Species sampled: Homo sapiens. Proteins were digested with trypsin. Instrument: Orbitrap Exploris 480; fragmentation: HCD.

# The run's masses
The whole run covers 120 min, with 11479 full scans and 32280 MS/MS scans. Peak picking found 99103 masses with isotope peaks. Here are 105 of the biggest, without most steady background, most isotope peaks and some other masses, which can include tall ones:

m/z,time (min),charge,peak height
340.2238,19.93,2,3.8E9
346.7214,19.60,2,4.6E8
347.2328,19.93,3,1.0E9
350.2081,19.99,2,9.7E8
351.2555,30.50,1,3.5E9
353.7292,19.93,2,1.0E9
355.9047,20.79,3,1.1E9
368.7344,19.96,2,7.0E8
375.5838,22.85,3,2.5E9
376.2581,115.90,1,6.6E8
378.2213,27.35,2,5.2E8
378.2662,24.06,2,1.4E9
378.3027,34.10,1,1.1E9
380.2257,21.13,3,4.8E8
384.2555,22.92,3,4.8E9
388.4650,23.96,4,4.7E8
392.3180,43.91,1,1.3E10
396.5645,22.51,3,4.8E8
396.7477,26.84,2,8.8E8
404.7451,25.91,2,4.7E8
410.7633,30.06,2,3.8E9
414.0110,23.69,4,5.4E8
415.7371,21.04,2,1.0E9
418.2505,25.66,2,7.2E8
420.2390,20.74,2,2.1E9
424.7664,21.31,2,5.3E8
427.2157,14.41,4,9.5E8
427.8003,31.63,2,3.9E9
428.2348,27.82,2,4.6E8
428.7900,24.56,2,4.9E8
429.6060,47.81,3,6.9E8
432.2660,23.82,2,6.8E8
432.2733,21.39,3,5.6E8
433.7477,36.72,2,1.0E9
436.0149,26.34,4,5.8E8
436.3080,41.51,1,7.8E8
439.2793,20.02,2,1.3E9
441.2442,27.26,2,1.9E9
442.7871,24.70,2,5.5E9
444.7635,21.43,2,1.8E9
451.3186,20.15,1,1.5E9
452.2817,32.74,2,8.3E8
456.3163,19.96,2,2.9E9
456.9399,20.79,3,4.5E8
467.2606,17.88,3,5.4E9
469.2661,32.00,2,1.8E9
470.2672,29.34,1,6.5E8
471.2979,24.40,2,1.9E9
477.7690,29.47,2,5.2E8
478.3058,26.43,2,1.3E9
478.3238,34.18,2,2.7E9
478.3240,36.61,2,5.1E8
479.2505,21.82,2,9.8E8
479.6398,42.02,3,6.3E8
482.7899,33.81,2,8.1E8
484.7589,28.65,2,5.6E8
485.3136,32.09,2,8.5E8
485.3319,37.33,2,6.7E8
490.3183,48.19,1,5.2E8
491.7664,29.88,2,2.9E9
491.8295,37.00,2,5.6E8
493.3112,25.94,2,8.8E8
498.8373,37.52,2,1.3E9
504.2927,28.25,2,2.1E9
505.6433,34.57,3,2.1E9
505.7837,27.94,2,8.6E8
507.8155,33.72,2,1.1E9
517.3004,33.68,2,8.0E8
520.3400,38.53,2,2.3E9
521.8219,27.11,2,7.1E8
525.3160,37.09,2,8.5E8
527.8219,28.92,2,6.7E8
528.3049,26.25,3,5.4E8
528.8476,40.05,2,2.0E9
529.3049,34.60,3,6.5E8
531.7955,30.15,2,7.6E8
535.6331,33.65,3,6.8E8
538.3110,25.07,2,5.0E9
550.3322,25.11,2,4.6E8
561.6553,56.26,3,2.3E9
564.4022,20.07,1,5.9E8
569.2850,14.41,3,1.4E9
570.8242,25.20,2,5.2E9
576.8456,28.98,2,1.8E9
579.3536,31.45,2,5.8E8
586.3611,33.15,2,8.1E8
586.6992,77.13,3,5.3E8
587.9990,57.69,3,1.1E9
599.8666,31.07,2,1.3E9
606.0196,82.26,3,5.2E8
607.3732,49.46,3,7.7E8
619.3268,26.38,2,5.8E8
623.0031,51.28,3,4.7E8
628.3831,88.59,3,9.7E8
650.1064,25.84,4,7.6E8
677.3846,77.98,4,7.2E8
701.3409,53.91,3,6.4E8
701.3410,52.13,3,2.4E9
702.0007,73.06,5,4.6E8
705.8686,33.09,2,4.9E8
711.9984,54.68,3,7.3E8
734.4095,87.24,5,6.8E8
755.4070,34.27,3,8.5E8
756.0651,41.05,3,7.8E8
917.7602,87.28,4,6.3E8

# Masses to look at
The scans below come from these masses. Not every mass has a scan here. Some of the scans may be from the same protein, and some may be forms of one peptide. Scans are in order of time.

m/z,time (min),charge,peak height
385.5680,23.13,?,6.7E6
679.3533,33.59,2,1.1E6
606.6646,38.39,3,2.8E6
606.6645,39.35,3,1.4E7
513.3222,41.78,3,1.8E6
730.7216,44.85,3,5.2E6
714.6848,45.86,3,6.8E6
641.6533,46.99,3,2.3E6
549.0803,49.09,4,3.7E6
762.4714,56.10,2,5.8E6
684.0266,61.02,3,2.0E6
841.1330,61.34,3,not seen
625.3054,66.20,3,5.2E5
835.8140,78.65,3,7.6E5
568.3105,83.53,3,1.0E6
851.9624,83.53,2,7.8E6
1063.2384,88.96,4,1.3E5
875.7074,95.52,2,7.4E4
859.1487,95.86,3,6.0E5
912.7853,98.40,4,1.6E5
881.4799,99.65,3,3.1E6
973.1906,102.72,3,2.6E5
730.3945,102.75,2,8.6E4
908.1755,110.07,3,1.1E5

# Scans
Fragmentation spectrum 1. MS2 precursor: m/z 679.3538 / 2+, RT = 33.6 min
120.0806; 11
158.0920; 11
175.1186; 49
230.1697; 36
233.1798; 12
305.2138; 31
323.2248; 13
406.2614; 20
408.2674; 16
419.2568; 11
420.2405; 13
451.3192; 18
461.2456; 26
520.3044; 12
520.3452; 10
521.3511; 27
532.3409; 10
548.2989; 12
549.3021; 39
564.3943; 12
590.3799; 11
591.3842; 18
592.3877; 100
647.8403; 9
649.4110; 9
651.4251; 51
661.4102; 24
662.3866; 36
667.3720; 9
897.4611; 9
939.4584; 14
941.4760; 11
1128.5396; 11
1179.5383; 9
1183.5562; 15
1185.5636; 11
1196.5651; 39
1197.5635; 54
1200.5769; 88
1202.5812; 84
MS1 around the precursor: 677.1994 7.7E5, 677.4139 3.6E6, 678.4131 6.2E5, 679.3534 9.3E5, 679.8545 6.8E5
Peaks accounted for: y1 (175.1186), y5 (461.2456), y9 (939.4584), b1 (419.2568), b2 (520.3044), b3 (667.3720), b5 (897.4611), y1-NH3 (158.0920), imm(F) (120.0806), tag ion (305.2138)
Best hit: [TMTpro]-NTFTESAGAR (confidence 99%)

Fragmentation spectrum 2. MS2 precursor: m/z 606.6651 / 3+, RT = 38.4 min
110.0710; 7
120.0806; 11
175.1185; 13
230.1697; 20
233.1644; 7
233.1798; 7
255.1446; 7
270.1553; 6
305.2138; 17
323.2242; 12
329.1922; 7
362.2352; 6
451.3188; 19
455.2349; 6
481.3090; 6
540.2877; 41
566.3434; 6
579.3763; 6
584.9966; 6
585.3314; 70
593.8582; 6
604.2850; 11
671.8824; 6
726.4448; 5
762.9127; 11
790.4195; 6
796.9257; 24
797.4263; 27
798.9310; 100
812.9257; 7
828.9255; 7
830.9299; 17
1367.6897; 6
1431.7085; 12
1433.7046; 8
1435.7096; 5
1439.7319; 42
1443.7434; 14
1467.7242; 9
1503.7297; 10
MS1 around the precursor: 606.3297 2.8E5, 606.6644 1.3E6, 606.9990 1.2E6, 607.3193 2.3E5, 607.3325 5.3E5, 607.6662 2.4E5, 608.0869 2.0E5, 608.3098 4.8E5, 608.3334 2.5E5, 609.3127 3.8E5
Peaks accounted for: y1 (175.1185), y3 (329.1922), y6 (604.2850), b1 (362.2352), b8++ (671.8824), y2-NH3 (255.1446), y6-CH4SO (540.2877), y11-NH3 (1439.7319), a2 (481.3090), parent-CH4SO+++ (585.3314), imm(F) (120.0806), tag ion (305.2138)
Best hit: [TMTpro]-GFTGK[TMTpro]DGAM[Oxidation]GPR (confidence 90%)

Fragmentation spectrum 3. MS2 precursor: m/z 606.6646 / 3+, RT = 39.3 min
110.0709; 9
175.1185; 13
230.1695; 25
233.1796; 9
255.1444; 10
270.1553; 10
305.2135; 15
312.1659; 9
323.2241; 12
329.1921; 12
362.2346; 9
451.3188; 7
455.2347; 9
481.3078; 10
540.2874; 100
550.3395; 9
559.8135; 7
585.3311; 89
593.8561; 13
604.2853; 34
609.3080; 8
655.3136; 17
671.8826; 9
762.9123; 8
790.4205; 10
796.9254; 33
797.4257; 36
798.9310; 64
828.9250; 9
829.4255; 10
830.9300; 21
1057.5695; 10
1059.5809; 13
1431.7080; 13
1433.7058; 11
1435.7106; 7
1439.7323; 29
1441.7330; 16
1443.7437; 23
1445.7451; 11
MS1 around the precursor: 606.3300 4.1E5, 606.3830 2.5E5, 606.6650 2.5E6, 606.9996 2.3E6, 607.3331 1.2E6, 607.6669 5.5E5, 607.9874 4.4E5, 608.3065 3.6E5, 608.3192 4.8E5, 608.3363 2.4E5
Same precursor as scan 2. Shared peaks include scan 2's b1, b8++, y1, y3 and y6.
Peaks accounted for: y1 (175.1185), y3 (329.1921), y6 (604.2853), b1 (362.2346), b5++ (550.3395), b8++ (671.8826), y2-NH3 (255.1444), y3-NH3 (312.1659), y6-CH4SO (540.2874), y7-CH4SO (655.3136), y11-NH3 (1439.7323), a2 (481.3078), parent-CH4SO+++ (585.3311), tag ion (305.2135)
Best hit: [TMTpro]-GFTGK[TMTpro]DGAM[Oxidation]GPR (confidence 99%)

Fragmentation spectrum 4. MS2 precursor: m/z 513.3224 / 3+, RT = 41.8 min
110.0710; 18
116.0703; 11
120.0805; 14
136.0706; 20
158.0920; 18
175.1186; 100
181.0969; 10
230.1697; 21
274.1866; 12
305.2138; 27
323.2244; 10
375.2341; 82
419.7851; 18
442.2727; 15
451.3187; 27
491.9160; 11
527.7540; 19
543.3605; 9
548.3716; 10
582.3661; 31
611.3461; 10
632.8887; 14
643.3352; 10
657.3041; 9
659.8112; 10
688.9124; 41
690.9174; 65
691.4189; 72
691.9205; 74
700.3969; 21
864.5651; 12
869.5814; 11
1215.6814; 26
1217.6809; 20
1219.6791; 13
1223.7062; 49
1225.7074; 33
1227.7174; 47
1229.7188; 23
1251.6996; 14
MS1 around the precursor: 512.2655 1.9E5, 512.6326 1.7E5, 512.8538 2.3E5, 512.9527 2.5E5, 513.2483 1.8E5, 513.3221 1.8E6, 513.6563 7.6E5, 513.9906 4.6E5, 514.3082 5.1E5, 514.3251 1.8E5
Peaks accounted for: y1 (175.1186), y2 (274.1866), y3 (375.2341), y6 (700.3969), b2++ (419.7851), b5++ (582.3661), b6++ (632.8887), y1-NH3 (158.0920), tag ion (305.2138)
Best hit: [TMTpro]-TK[TMTpro]PLN[Deamidated]TVR (confidence 98%)

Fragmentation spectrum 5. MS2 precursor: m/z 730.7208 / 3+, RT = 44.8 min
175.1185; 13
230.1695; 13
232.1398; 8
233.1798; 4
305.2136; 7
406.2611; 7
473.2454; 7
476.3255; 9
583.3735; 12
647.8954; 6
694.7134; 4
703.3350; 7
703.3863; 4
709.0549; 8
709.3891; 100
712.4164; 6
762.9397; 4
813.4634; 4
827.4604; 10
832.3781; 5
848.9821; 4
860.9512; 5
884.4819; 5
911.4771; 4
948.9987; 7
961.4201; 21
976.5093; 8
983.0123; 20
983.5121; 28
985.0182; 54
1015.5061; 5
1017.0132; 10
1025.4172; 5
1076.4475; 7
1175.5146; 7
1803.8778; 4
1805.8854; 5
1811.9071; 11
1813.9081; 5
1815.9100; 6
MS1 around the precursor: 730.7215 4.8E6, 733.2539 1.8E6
Peaks accounted for: y1 (175.1185), y8 (1025.4172), b1 (406.2611), b3++ (476.3255), b5++ (583.3735), b6++ (647.8954), b7++ (712.4164), b8++ (762.9397), b9++ (827.4604), b10++ (884.4819), y4-CH4SO (473.2454), y6-CH4SO (703.3350), y7-CH4SO (832.3781), y8-CH4SO (961.4201), y9-CH4SO (1076.4475), y10-CH4SO (1175.5146), parent-CH4SO+++ (709.3891), tag ion (305.2136)
Best hit: [TMTpro]-TLK[TMTpro]VDEETENTM[Oxidation]R (confidence 99%)

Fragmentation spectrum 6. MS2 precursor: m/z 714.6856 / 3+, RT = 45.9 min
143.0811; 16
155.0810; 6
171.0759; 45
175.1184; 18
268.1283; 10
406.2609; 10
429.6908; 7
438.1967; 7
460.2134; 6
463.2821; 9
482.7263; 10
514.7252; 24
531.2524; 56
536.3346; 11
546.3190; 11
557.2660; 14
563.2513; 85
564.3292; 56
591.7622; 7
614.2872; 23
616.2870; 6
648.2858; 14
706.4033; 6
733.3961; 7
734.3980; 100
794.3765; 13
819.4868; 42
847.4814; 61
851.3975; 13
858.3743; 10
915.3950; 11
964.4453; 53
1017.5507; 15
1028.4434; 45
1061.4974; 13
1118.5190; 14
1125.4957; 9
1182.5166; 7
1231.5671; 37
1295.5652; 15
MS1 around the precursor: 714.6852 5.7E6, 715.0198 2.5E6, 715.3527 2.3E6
Peaks accounted for: y1 (175.1184), y4 (460.2134), y5 (557.2660), y6 (614.2872), y8 (858.3743), y8++ (429.6908), y9 (915.3950), y10 (1028.4434), y10++ (514.7252), y11 (1125.4957), y11++ (563.2513), y12 (1182.5166), y12++ (591.7622), y13 (1295.5652), y13++ (648.2858), b1 (406.2609), b2 (463.2821), b3 (564.3292), b5 (734.3980), b6 (847.4814), b8 (1017.5507), y8-CH4SO (794.3765), y9-CH4SO (851.3975), y10-CH4SO (964.4453), y10-CH4SO++ (482.7263), y11-CH4SO (1061.4974), y11-CH4SO++ (531.2524), y12-CH4SO (1118.5190), y13-CH4SO (1231.5671), y13-CH4SO++ (616.2870), b3-H2O (546.3190), a3 (536.3346), a5 (706.4033), a6 (819.4868), P[Oxidation]G-CO internal (143.0811), GP internal (155.0810), P[Oxidation]G internal (171.0759), P[Oxidation]GP internal (268.1283), P[Oxidation]GPP[Oxidation]G internal (438.1967)
Best hit: [TMTpro]-TGTP[Oxidation]GLP[Oxidation]GPP[Oxidation]GPM[Oxidation]GPP[Oxidation]GDR (confidence 55%); else [TMTpro]-TGTP[Oxidation]GLP[Oxidation]GPP[Oxidation]GP[Oxidation]MGPP[Oxidation]GDR (confidence 20%)
The peaks do not settle the modification site.

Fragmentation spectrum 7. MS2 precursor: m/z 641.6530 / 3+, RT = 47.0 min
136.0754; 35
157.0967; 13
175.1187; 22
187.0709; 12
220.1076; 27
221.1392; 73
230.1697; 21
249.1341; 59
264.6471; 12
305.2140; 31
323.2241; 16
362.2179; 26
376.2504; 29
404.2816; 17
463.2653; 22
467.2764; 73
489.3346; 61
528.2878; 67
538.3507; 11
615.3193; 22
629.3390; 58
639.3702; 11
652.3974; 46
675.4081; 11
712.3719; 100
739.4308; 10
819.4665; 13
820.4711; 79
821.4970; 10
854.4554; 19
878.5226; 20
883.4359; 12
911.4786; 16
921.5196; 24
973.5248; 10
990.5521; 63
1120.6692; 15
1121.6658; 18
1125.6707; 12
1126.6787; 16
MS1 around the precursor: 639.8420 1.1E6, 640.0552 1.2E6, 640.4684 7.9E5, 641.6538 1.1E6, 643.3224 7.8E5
Peaks accounted for: y1 (175.1187), y5 (528.2878), y5++ (264.6471), y6 (615.3193), y7 (712.3719), y9 (883.4359), b1 (376.2504), b2 (489.3346), b3 (652.3974), b4 (739.4308), b5 (854.4554), b6 (911.4786), imm(Y) (136.0754), tag ion (305.2140)
Best hit: [TMTpro]-ALYSDGEGNPSPAQGR (confidence 99%)

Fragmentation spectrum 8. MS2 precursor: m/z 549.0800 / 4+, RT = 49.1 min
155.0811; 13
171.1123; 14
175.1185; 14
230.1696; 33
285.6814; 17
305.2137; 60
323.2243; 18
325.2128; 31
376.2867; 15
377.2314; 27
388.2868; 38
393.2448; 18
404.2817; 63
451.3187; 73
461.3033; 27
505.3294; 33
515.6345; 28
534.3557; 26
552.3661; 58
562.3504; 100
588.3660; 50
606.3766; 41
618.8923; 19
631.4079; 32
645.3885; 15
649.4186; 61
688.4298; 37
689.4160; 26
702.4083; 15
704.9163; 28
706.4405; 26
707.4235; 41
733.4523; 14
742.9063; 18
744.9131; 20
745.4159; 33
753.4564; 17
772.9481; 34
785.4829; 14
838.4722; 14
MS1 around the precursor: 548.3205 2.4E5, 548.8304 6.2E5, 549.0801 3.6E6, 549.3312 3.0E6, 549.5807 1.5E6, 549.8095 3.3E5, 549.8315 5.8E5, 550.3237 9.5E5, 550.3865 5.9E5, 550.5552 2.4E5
Peaks accounted for: -
Best hit: unknown

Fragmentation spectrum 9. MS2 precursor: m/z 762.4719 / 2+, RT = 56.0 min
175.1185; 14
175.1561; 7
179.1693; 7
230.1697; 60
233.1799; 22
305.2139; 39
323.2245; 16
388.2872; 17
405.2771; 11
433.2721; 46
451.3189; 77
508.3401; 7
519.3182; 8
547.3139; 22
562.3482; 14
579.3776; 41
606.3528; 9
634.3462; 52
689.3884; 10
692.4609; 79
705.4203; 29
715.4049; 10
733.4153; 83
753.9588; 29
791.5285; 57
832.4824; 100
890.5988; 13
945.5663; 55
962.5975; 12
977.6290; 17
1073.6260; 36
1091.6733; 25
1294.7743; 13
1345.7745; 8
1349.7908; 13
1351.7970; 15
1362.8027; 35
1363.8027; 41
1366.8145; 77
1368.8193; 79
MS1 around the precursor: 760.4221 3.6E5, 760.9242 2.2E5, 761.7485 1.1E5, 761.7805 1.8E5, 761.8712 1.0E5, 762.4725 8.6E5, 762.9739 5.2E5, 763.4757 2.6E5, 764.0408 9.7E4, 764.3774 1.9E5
Peaks accounted for: y1 (451.3189), y2 (579.3776), y3 (692.4609), y4 (791.5285), y5 (890.5988), y6 (977.6290), y7 (1091.6733), b1 (433.2721), b2 (547.3139), b3 (634.3462), b4 (733.4153), b5 (832.4824), b6 (945.5663), b7 (1073.6260), y2-NH3 (562.3482), b4-H2O (715.4049), a1 (405.2771), a2 (519.3182), a3 (606.3528), a4 (705.4203), parent-NH3++ (753.9588), tag ion (305.2139)
Best hit: [TMTpro]-QNSVVLQK[TMTpro] (confidence 99%)

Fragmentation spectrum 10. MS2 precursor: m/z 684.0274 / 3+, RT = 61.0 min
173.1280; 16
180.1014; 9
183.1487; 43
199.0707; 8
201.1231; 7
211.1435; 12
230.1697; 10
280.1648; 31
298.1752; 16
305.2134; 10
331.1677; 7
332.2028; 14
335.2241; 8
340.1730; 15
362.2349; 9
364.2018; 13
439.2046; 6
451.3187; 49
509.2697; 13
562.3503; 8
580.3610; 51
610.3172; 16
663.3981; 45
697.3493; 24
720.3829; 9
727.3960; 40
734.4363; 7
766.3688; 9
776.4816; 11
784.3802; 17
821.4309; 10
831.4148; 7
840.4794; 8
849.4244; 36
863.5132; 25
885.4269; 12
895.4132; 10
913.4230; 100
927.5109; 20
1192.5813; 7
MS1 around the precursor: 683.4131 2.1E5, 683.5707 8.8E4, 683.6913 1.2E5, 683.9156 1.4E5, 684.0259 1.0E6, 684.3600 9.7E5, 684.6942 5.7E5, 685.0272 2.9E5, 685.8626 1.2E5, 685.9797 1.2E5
Peaks accounted for: y1 (451.3187), y2 (580.3610), y3 (727.3960), y3++ (364.2018), y4 (840.4794), y5 (927.5109), b1 (362.2349), b2 (509.2697), b3 (610.3172), b4 (697.3493), b5 (784.3802), b6 (913.4230), y2-H2O (562.3503), y3-CH4SO (663.3981), y3-CH4SO++ (332.2028), y4-CH4SO (776.4816), y5-CH4SO (863.5132), b5-CH4SO (720.3829), b5-H2O (766.3688), b6-CH4SO (849.4244), b6-H2O (895.4132), b9-H2O (1192.5813), a6 (885.4269), IS-CO internal (173.1280), PI-CO internal (183.1487), IS internal (201.1231), PI internal (211.1435), PIS-H2O internal (280.1648), PIS internal (298.1752), tag ion (305.2134)
Best hit: [TMTpro]-GM[Oxidation]TSSEPISIM[Oxidation]EK[TMTpro] (confidence 99%)

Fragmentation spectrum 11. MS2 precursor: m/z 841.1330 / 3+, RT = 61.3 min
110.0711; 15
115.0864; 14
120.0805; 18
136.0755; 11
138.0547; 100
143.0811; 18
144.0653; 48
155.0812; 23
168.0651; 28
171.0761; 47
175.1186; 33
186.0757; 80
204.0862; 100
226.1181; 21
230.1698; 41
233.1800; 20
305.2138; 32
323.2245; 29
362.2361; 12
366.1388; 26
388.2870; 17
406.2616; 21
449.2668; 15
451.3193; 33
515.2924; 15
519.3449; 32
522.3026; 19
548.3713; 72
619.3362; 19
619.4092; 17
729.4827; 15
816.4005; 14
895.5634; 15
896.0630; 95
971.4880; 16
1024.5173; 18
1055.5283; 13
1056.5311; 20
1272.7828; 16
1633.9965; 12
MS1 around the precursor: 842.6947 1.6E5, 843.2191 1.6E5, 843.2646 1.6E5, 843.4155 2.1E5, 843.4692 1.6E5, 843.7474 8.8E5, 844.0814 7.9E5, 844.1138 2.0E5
Peaks accounted for: y1 (451.3193), y2 (548.3713), y3 (619.4092), y9 (1272.7828), b1 (406.2616), b2 (519.3449), b4 (729.4827), oxonium HexNAc fragment (138.0547), oxonium HexNAc fragment (144.0653), oxonium HexNAc-2H2O (168.0651), oxonium HexNAc-H2O (186.0757), oxonium HexNAc (204.0862), oxonium HexHexNAc (366.1388), Y0++ (896.0630), tag ion (305.2138)
Best hit: [TMTpro]-TLPILTTQAPK[TMTpro] with O-linked sugar of composition HexNAc2Hex2 (+730.264 Da); the site is not settled (confidence 90%)

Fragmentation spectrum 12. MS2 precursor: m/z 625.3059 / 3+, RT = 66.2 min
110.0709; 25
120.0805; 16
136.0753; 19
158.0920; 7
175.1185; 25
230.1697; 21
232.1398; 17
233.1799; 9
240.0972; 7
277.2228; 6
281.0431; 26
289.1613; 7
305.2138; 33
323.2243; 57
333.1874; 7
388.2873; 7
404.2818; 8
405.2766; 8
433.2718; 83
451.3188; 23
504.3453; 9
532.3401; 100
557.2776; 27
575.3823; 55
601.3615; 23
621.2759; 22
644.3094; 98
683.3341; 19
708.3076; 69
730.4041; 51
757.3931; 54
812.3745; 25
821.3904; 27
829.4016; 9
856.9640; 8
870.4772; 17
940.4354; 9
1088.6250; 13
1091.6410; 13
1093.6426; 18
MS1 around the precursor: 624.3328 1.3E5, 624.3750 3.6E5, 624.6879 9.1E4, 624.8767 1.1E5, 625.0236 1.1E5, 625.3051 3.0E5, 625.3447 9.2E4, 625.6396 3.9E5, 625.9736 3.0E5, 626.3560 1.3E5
Peaks accounted for: y1 (175.1185), y2 (289.1613), y5 (621.2759), y6 (708.3076), y7 (821.3904), b1 (433.2718), b2 (532.3401), b3 (683.3341), b4 (812.3745), b5 (940.4354), y1-NH3 (158.0920), y5-CH4SO (557.2776), y6-CH4SO (644.3094), y7-CH4SO (757.3931), y8-CH4SO (870.4772), a1 (405.2766), a2 (504.3453), tag ion (305.2138)
Best hit: [TMTpro]-QVC[Trioxidation]EQLISGQM[Oxidation]NR (confidence 90%)

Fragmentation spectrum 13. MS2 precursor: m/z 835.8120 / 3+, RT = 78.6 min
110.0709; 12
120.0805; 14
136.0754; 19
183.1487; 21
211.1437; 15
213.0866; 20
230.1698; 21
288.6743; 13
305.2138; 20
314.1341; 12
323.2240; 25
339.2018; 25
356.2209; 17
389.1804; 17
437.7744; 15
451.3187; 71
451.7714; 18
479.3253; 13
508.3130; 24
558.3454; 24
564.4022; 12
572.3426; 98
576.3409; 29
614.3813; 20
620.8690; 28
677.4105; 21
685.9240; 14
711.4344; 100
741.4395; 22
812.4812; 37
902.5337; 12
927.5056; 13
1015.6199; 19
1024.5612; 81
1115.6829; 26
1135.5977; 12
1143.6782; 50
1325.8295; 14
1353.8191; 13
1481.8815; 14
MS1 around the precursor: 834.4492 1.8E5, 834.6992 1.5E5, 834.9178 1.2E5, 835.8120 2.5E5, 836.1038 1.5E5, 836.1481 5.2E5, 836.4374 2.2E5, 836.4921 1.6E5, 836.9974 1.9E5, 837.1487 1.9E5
Peaks accounted for: y1 (451.3187), y2 (614.3813), y3 (711.4344), y3++ (356.2209), y4 (812.4812), y5 (927.5056), y6 (1024.5612), b2 (576.3409), b2++ (288.6743), b5 (902.5337), b5++ (451.7714), b6 (1015.6199), b6++ (508.3130), b7 (1143.6782), b7++ (572.3426), b8++ (620.8690), b9 (1353.8191), b9++ (677.4105), b10 (1481.8815), b10++ (741.4395), y7-NH3 (1135.5977), a7 (1115.6829), PL-CO internal (183.1487), PL internal (211.1437), PD internal (213.0866), PDT internal (314.1341), LQP internal (339.2018), imm(Y) (136.0754), tag ion (305.2138)
Best hit: [TMTpro]-RN[Deamidated]NVILQPLQPDTPYK[TMTpro] (confidence 95%)

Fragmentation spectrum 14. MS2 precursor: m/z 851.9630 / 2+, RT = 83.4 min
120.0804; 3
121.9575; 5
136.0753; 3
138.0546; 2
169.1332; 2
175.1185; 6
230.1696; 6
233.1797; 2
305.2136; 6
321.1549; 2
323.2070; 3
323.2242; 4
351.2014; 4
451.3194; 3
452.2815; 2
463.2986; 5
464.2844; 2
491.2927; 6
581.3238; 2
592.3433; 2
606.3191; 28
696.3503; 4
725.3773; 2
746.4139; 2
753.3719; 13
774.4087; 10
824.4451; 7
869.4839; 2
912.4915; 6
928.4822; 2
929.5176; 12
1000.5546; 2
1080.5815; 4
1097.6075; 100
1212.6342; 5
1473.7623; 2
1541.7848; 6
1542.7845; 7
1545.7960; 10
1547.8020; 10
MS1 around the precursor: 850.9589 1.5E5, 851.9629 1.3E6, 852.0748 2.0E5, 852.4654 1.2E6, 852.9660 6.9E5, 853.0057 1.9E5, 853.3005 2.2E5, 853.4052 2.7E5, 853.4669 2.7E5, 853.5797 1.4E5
Peaks accounted for: y1 (175.1185), y8 (929.5176), y9 (1000.5546), y10 (1097.6075), y11 (1212.6342), b1 (491.2927), b2 (606.3191), b4 (774.4087), b6 (928.4822), y2-NH3 (321.1549), y8-NH3 (912.4915), y10-NH3 (1080.5815), a1 (463.2986), a4 (746.4139), PGPV internal (351.2014), PGPVL internal (464.2844), PGPVLQ internal (592.3433), imm(Y) (136.0753), tag ion (305.2136)
Best hit: [TMTpro]-WDPAPGPVLQYR (confidence 99%)

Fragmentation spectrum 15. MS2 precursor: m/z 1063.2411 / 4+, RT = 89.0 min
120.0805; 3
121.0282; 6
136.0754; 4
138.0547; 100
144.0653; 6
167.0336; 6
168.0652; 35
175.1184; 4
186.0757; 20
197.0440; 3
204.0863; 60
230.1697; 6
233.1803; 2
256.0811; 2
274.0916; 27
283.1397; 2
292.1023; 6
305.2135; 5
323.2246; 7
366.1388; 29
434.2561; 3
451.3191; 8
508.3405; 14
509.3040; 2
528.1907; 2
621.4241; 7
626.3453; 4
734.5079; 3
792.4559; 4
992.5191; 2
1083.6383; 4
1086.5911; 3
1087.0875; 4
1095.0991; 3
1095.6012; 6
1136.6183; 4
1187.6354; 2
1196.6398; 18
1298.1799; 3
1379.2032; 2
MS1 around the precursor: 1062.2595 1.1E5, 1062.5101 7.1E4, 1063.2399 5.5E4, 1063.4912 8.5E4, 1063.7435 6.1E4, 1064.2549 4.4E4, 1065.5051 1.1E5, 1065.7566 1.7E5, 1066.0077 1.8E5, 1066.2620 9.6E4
Peaks accounted for: y1 (451.3191), y2 (508.3405), y3 (621.4241), y4 (734.5079), y7 (1083.6383), b1 (434.2561), oxonium HexNAc fragment (138.0547), oxonium HexNAc fragment (144.0653), oxonium HexNAc-2H2O (168.0652), oxonium HexNAc-H2O (186.0757), oxonium HexNAc (204.0863), oxonium HexHexNAc (366.1388), oxonium Hex2HexNAc (528.1907), Y0++ (1095.0991), Y1++ (1196.6398), Y2++ (1298.1799), Y3++ (1379.2032), imm(Y) (136.0754), tag ion (305.2135), Y0++ M+1 (1095.6012)
Best hit: [TMTpro]-EAGNITTDGYEILGK[TMTpro] with an N-glycan of about 2061 Da, composition not settled (confidence 90%)

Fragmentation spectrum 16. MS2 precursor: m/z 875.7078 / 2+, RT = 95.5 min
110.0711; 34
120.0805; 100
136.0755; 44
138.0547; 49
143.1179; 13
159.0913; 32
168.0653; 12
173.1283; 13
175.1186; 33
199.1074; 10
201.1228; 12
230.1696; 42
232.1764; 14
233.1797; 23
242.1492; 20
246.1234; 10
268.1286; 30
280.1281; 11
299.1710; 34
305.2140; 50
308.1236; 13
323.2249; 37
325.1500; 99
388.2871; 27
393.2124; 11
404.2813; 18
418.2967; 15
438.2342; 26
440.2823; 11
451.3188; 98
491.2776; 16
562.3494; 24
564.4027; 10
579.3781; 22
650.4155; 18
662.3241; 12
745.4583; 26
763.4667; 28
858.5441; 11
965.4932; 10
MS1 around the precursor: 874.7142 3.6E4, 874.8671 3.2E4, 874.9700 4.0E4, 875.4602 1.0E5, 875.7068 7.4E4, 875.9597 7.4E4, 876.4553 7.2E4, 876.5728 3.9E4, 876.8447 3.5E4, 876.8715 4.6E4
Peaks accounted for: -
Best hit: none found

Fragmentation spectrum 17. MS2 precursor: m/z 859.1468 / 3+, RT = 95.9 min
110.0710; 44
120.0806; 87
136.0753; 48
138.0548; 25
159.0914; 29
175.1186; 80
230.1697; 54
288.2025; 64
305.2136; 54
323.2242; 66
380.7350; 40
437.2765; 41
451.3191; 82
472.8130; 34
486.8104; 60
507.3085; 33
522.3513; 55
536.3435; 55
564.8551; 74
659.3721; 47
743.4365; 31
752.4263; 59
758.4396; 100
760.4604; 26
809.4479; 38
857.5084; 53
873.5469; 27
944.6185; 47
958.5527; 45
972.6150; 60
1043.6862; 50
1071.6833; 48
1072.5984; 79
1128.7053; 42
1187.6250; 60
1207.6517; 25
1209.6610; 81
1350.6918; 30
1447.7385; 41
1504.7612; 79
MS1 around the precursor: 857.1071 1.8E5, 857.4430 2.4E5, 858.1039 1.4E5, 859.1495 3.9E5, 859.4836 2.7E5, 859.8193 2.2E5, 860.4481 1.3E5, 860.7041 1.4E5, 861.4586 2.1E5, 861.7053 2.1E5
Peaks accounted for: y1 (175.1186), y2 (288.2025), y5 (659.3721), y6 (758.4396), y7 (857.5084), y8 (958.5527), y9 (1072.5984), y10 (1187.6250), y11 (1350.6918), y12 (1447.7385), y13 (1504.7612), b4 (760.4604), b4++ (380.7350), b5 (873.5469), b5++ (437.2765), b6 (972.6150), b6++ (486.8104), b7 (1071.6833), b7++ (536.3435), b8 (1128.7053), b8++ (564.8551), b11++ (752.4263), b12++ (809.4479), b4-NH3 (743.4365), a6 (944.6185), a7 (1043.6862), imm(Y) (136.0753), tag ion (305.2136)
Best hit: [TMTpro]-RLGELVVGPYDNTVVLEELR (confidence 99%)

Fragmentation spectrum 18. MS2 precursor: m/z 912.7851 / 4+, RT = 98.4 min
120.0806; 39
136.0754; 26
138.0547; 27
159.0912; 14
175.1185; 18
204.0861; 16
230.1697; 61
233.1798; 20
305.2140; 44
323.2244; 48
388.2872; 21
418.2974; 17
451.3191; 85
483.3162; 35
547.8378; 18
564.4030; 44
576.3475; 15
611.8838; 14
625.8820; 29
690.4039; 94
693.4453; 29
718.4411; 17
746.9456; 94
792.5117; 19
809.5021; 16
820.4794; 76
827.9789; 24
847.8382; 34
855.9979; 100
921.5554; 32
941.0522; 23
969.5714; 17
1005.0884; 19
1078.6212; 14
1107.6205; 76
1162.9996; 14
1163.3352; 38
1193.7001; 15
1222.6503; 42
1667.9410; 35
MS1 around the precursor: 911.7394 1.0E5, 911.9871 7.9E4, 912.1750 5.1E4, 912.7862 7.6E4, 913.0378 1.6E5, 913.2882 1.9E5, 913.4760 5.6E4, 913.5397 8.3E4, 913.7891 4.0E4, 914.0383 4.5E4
Peaks accounted for: y1 (451.3191), y2 (564.4030), y3 (693.4453), y4 (792.5117), y5 (921.5554), y7 (1107.6205), y8 (1222.6503), y9++ (827.9789), y12++ (969.5714), y13++ (1005.0884), y14++ (1078.6212), b1 (418.2974), b3++ (483.3162), b4++ (547.8378), b5++ (576.3475), b6++ (625.8820), b7++ (690.4039), b8++ (746.9456), b9++ (820.4794), b10++ (855.9979), b12++ (941.0522), b14+++ (809.5021), b15+++ (847.8382), GIK[TMTpro]N[Deamidated] internal (718.4411), imm(F) (120.0806), tag ion (305.2140)
Best hit: [TMTpro]-LK[TMTpro]DEGVELFAIGIK[TMTpro]N[Deamidated]ADEVELK[TMTpro] (confidence 99%)

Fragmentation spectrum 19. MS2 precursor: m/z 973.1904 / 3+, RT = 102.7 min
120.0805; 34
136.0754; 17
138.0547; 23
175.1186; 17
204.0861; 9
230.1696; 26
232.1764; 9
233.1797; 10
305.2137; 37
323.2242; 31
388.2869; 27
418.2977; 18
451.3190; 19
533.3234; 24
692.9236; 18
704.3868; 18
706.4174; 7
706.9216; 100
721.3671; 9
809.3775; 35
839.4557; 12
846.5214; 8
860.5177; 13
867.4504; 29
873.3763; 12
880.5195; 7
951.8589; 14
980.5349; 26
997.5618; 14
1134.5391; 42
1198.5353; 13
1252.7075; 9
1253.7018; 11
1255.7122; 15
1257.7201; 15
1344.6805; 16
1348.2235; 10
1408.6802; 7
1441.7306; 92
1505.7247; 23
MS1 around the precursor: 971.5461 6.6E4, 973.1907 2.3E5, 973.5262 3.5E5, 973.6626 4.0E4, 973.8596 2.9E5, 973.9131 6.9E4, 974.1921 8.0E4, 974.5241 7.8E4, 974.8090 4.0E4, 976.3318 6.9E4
Peaks accounted for: y1 (175.1186), y6 (873.3763), y9 (1198.5353), y11 (1408.6802), y12 (1505.7247), b1 (418.2977), b2 (533.3234), b4 (704.3868), b5 (867.4504), b6 (980.5349), b7++ (706.9216), b10++ (860.5177), y6-CH4SO (809.3775), y9-CH4SO (1134.5391), y11-CH4SO (1344.6805), y12-CH4SO (1441.7306), a5 (839.4557), parent-CH4SO+++ (951.8589), imm(F) (120.0805), imm(Y) (136.0754), tag ion (305.2137)
Best hit: [TMTpro]-LDGNYLK[TMTpro]PPIPLDLMM[Oxidation]C[Carbamidomethyl]FR (confidence 55%); else [TMTpro]-LDGNYLK[TMTpro]PPIPLDLM[Oxidation]MC[Carbamidomethyl]FR (confidence 40%)
The peaks do not settle the modification site.

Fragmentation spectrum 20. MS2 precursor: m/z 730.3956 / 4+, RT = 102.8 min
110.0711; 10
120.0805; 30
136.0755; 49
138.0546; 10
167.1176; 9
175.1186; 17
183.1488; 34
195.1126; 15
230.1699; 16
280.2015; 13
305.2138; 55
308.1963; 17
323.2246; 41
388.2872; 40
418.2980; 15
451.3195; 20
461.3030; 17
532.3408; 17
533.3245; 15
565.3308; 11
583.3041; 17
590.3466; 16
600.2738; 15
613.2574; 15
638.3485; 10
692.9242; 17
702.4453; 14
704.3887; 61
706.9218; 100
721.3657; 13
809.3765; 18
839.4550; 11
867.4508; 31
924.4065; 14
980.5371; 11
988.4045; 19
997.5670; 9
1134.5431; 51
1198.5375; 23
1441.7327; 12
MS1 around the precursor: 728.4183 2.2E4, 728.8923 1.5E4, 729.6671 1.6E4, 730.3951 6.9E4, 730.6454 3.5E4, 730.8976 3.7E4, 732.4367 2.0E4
Peaks accounted for: y1 (175.1186), y4 (613.2574), y7 (988.4045), y9 (1198.5375), b1 (418.2980), b2 (533.3245), b3 (590.3466), b4 (704.3887), b5 (867.4508), b6 (980.5371), b7++ (706.9218), y6-CH4SO (809.3765), y7-CH4SO (924.4065), y9-CH4SO (1134.5431), y12-CH4SO (1441.7327), a5 (839.4550), PP-CO internal (167.1176), PP internal (195.1126), PPI internal (308.1963), imm(F) (120.0805), imm(Y) (136.0755), tag ion (305.2138)
Best hit: [TMTpro]-LDGNYLK[TMTpro]PPIPLDLM[Oxidation]MC[Carbamidomethyl]FR with an M+1 precursor (confidence 95%)

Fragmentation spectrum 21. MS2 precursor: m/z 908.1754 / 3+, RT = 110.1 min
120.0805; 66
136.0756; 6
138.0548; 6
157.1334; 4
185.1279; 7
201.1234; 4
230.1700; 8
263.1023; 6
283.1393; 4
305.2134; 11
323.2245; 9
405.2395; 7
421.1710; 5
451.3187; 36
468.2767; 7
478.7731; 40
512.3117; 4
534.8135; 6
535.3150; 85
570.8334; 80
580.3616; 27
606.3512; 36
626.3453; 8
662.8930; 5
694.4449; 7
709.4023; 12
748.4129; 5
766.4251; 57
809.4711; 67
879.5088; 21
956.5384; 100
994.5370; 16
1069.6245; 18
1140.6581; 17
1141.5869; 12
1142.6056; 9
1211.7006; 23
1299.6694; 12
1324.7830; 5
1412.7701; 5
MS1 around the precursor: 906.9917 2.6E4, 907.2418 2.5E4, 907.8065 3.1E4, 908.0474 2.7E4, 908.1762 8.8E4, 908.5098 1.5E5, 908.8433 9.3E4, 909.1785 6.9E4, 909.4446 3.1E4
Peaks accounted for: y1 (451.3187), y2 (580.3616), y3 (709.4023), y4 (766.4251), y5 (879.5088), y6 (994.5370), y9 (1299.6694), b1 (468.2767), b3 (694.4449), b4 (809.4711), b5 (956.5384), b6 (1069.6245), b7 (1140.6581), b8 (1211.7006), b9 (1324.7830), y4-H2O (748.4129), IA-CO internal (157.1334), IA internal (185.1279), DF internal (263.1023), SAFD internal (421.1710), imm(F) (120.0805), imm(Y) (136.0756), tag ion (305.2134)
Best hit: [TMTpro]-YILDFIAALVSAFDIGEEK[TMTpro] (confidence 99%)

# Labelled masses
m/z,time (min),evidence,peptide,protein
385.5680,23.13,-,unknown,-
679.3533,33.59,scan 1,[TMTpro]-NTFTESAGAR,COL12A1
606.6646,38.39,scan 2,[TMTpro]-GFTGK[TMTpro]DGAM[Oxidation]GPR,COL12A1
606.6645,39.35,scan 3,[TMTpro]-GFTGK[TMTpro]DGAM[Oxidation]GPR,COL12A1
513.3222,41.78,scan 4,[TMTpro]-TK[TMTpro]PLN[Deamidated]TVR,COL12A1
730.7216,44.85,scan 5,[TMTpro]-TLK[TMTpro]VDEETENTM[Oxidation]R,COL12A1
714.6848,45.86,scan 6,[TMTpro]-TGTP[Oxidation]GLP[Oxidation]GPP[Oxidation]GPM[Oxidation]GPP[Oxidation]GDR (uncertain),"COL12A1, if the peptide is right"
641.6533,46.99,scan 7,[TMTpro]-ALYSDGEGNPSPAQGR,COL12A1
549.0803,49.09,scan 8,unknown,-
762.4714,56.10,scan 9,[TMTpro]-QNSVVLQK[TMTpro],COL12A1
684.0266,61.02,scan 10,[TMTpro]-GM[Oxidation]TSSEPISIM[Oxidation]EK[TMTpro],COL12A1
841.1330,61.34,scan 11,[TMTpro]-TLPILTTQAPK[TMTpro] + O-linked sugar of composition HexNAc2Hex2 (+730.264 Da) (site open),COL12A1
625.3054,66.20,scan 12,[TMTpro]-QVC[Trioxidation]EQLISGQM[Oxidation]NR,COL12A1
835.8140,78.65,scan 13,[TMTpro]-RN[Deamidated]NVILQPLQPDTPYK[TMTpro],COL12A1
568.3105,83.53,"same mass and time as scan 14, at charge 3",[TMTpro]-WDPAPGPVLQYR,COL12A1
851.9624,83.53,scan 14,[TMTpro]-WDPAPGPVLQYR,COL12A1
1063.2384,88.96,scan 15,"[TMTpro]-EAGNITTDGYEILGK[TMTpro] with an N-glycan of about 2061 Da, composition not settled",COL12A1
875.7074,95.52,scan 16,unknown,-
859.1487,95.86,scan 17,[TMTpro]-RLGELVVGPYDNTVVLEELR,COL12A1
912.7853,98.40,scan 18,[TMTpro]-LK[TMTpro]DEGVELFAIGIK[TMTpro]N[Deamidated]ADEVELK[TMTpro],COL12A1
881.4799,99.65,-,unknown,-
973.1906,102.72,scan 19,[TMTpro]-LDGNYLK[TMTpro]PPIPLDLMM[Oxidation]C[Carbamidomethyl]FR (site uncertain),PRELP
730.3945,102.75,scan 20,[TMTpro]-LDGNYLK[TMTpro]PPIPLDLM[Oxidation]MC[Carbamidomethyl]FR with an M+1 precursor,PRELP
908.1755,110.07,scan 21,[TMTpro]-YILDFIAALVSAFDIGEEK[TMTpro],COL12A1

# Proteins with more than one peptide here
- Scans 1, 2, 3, 4, 5, 7, 9, 10, 11, 12, 13, 14, 15, 17, 18 and 21: 15 peptides of Collagen alpha-1(XII) chain (COL12A1, Q99715). These scans cover residues 158-176, 229-238, 409-421, 1001-1013, 1129-1148, 1323-1344, 1743-1753, 1805-1812, 1841-1848, 1954-1965, 2006-2021, 2077-2092, 2676-2690, 2842-2853 and 2910-2922 of its 3063 residues. Scan 6 may belong here too.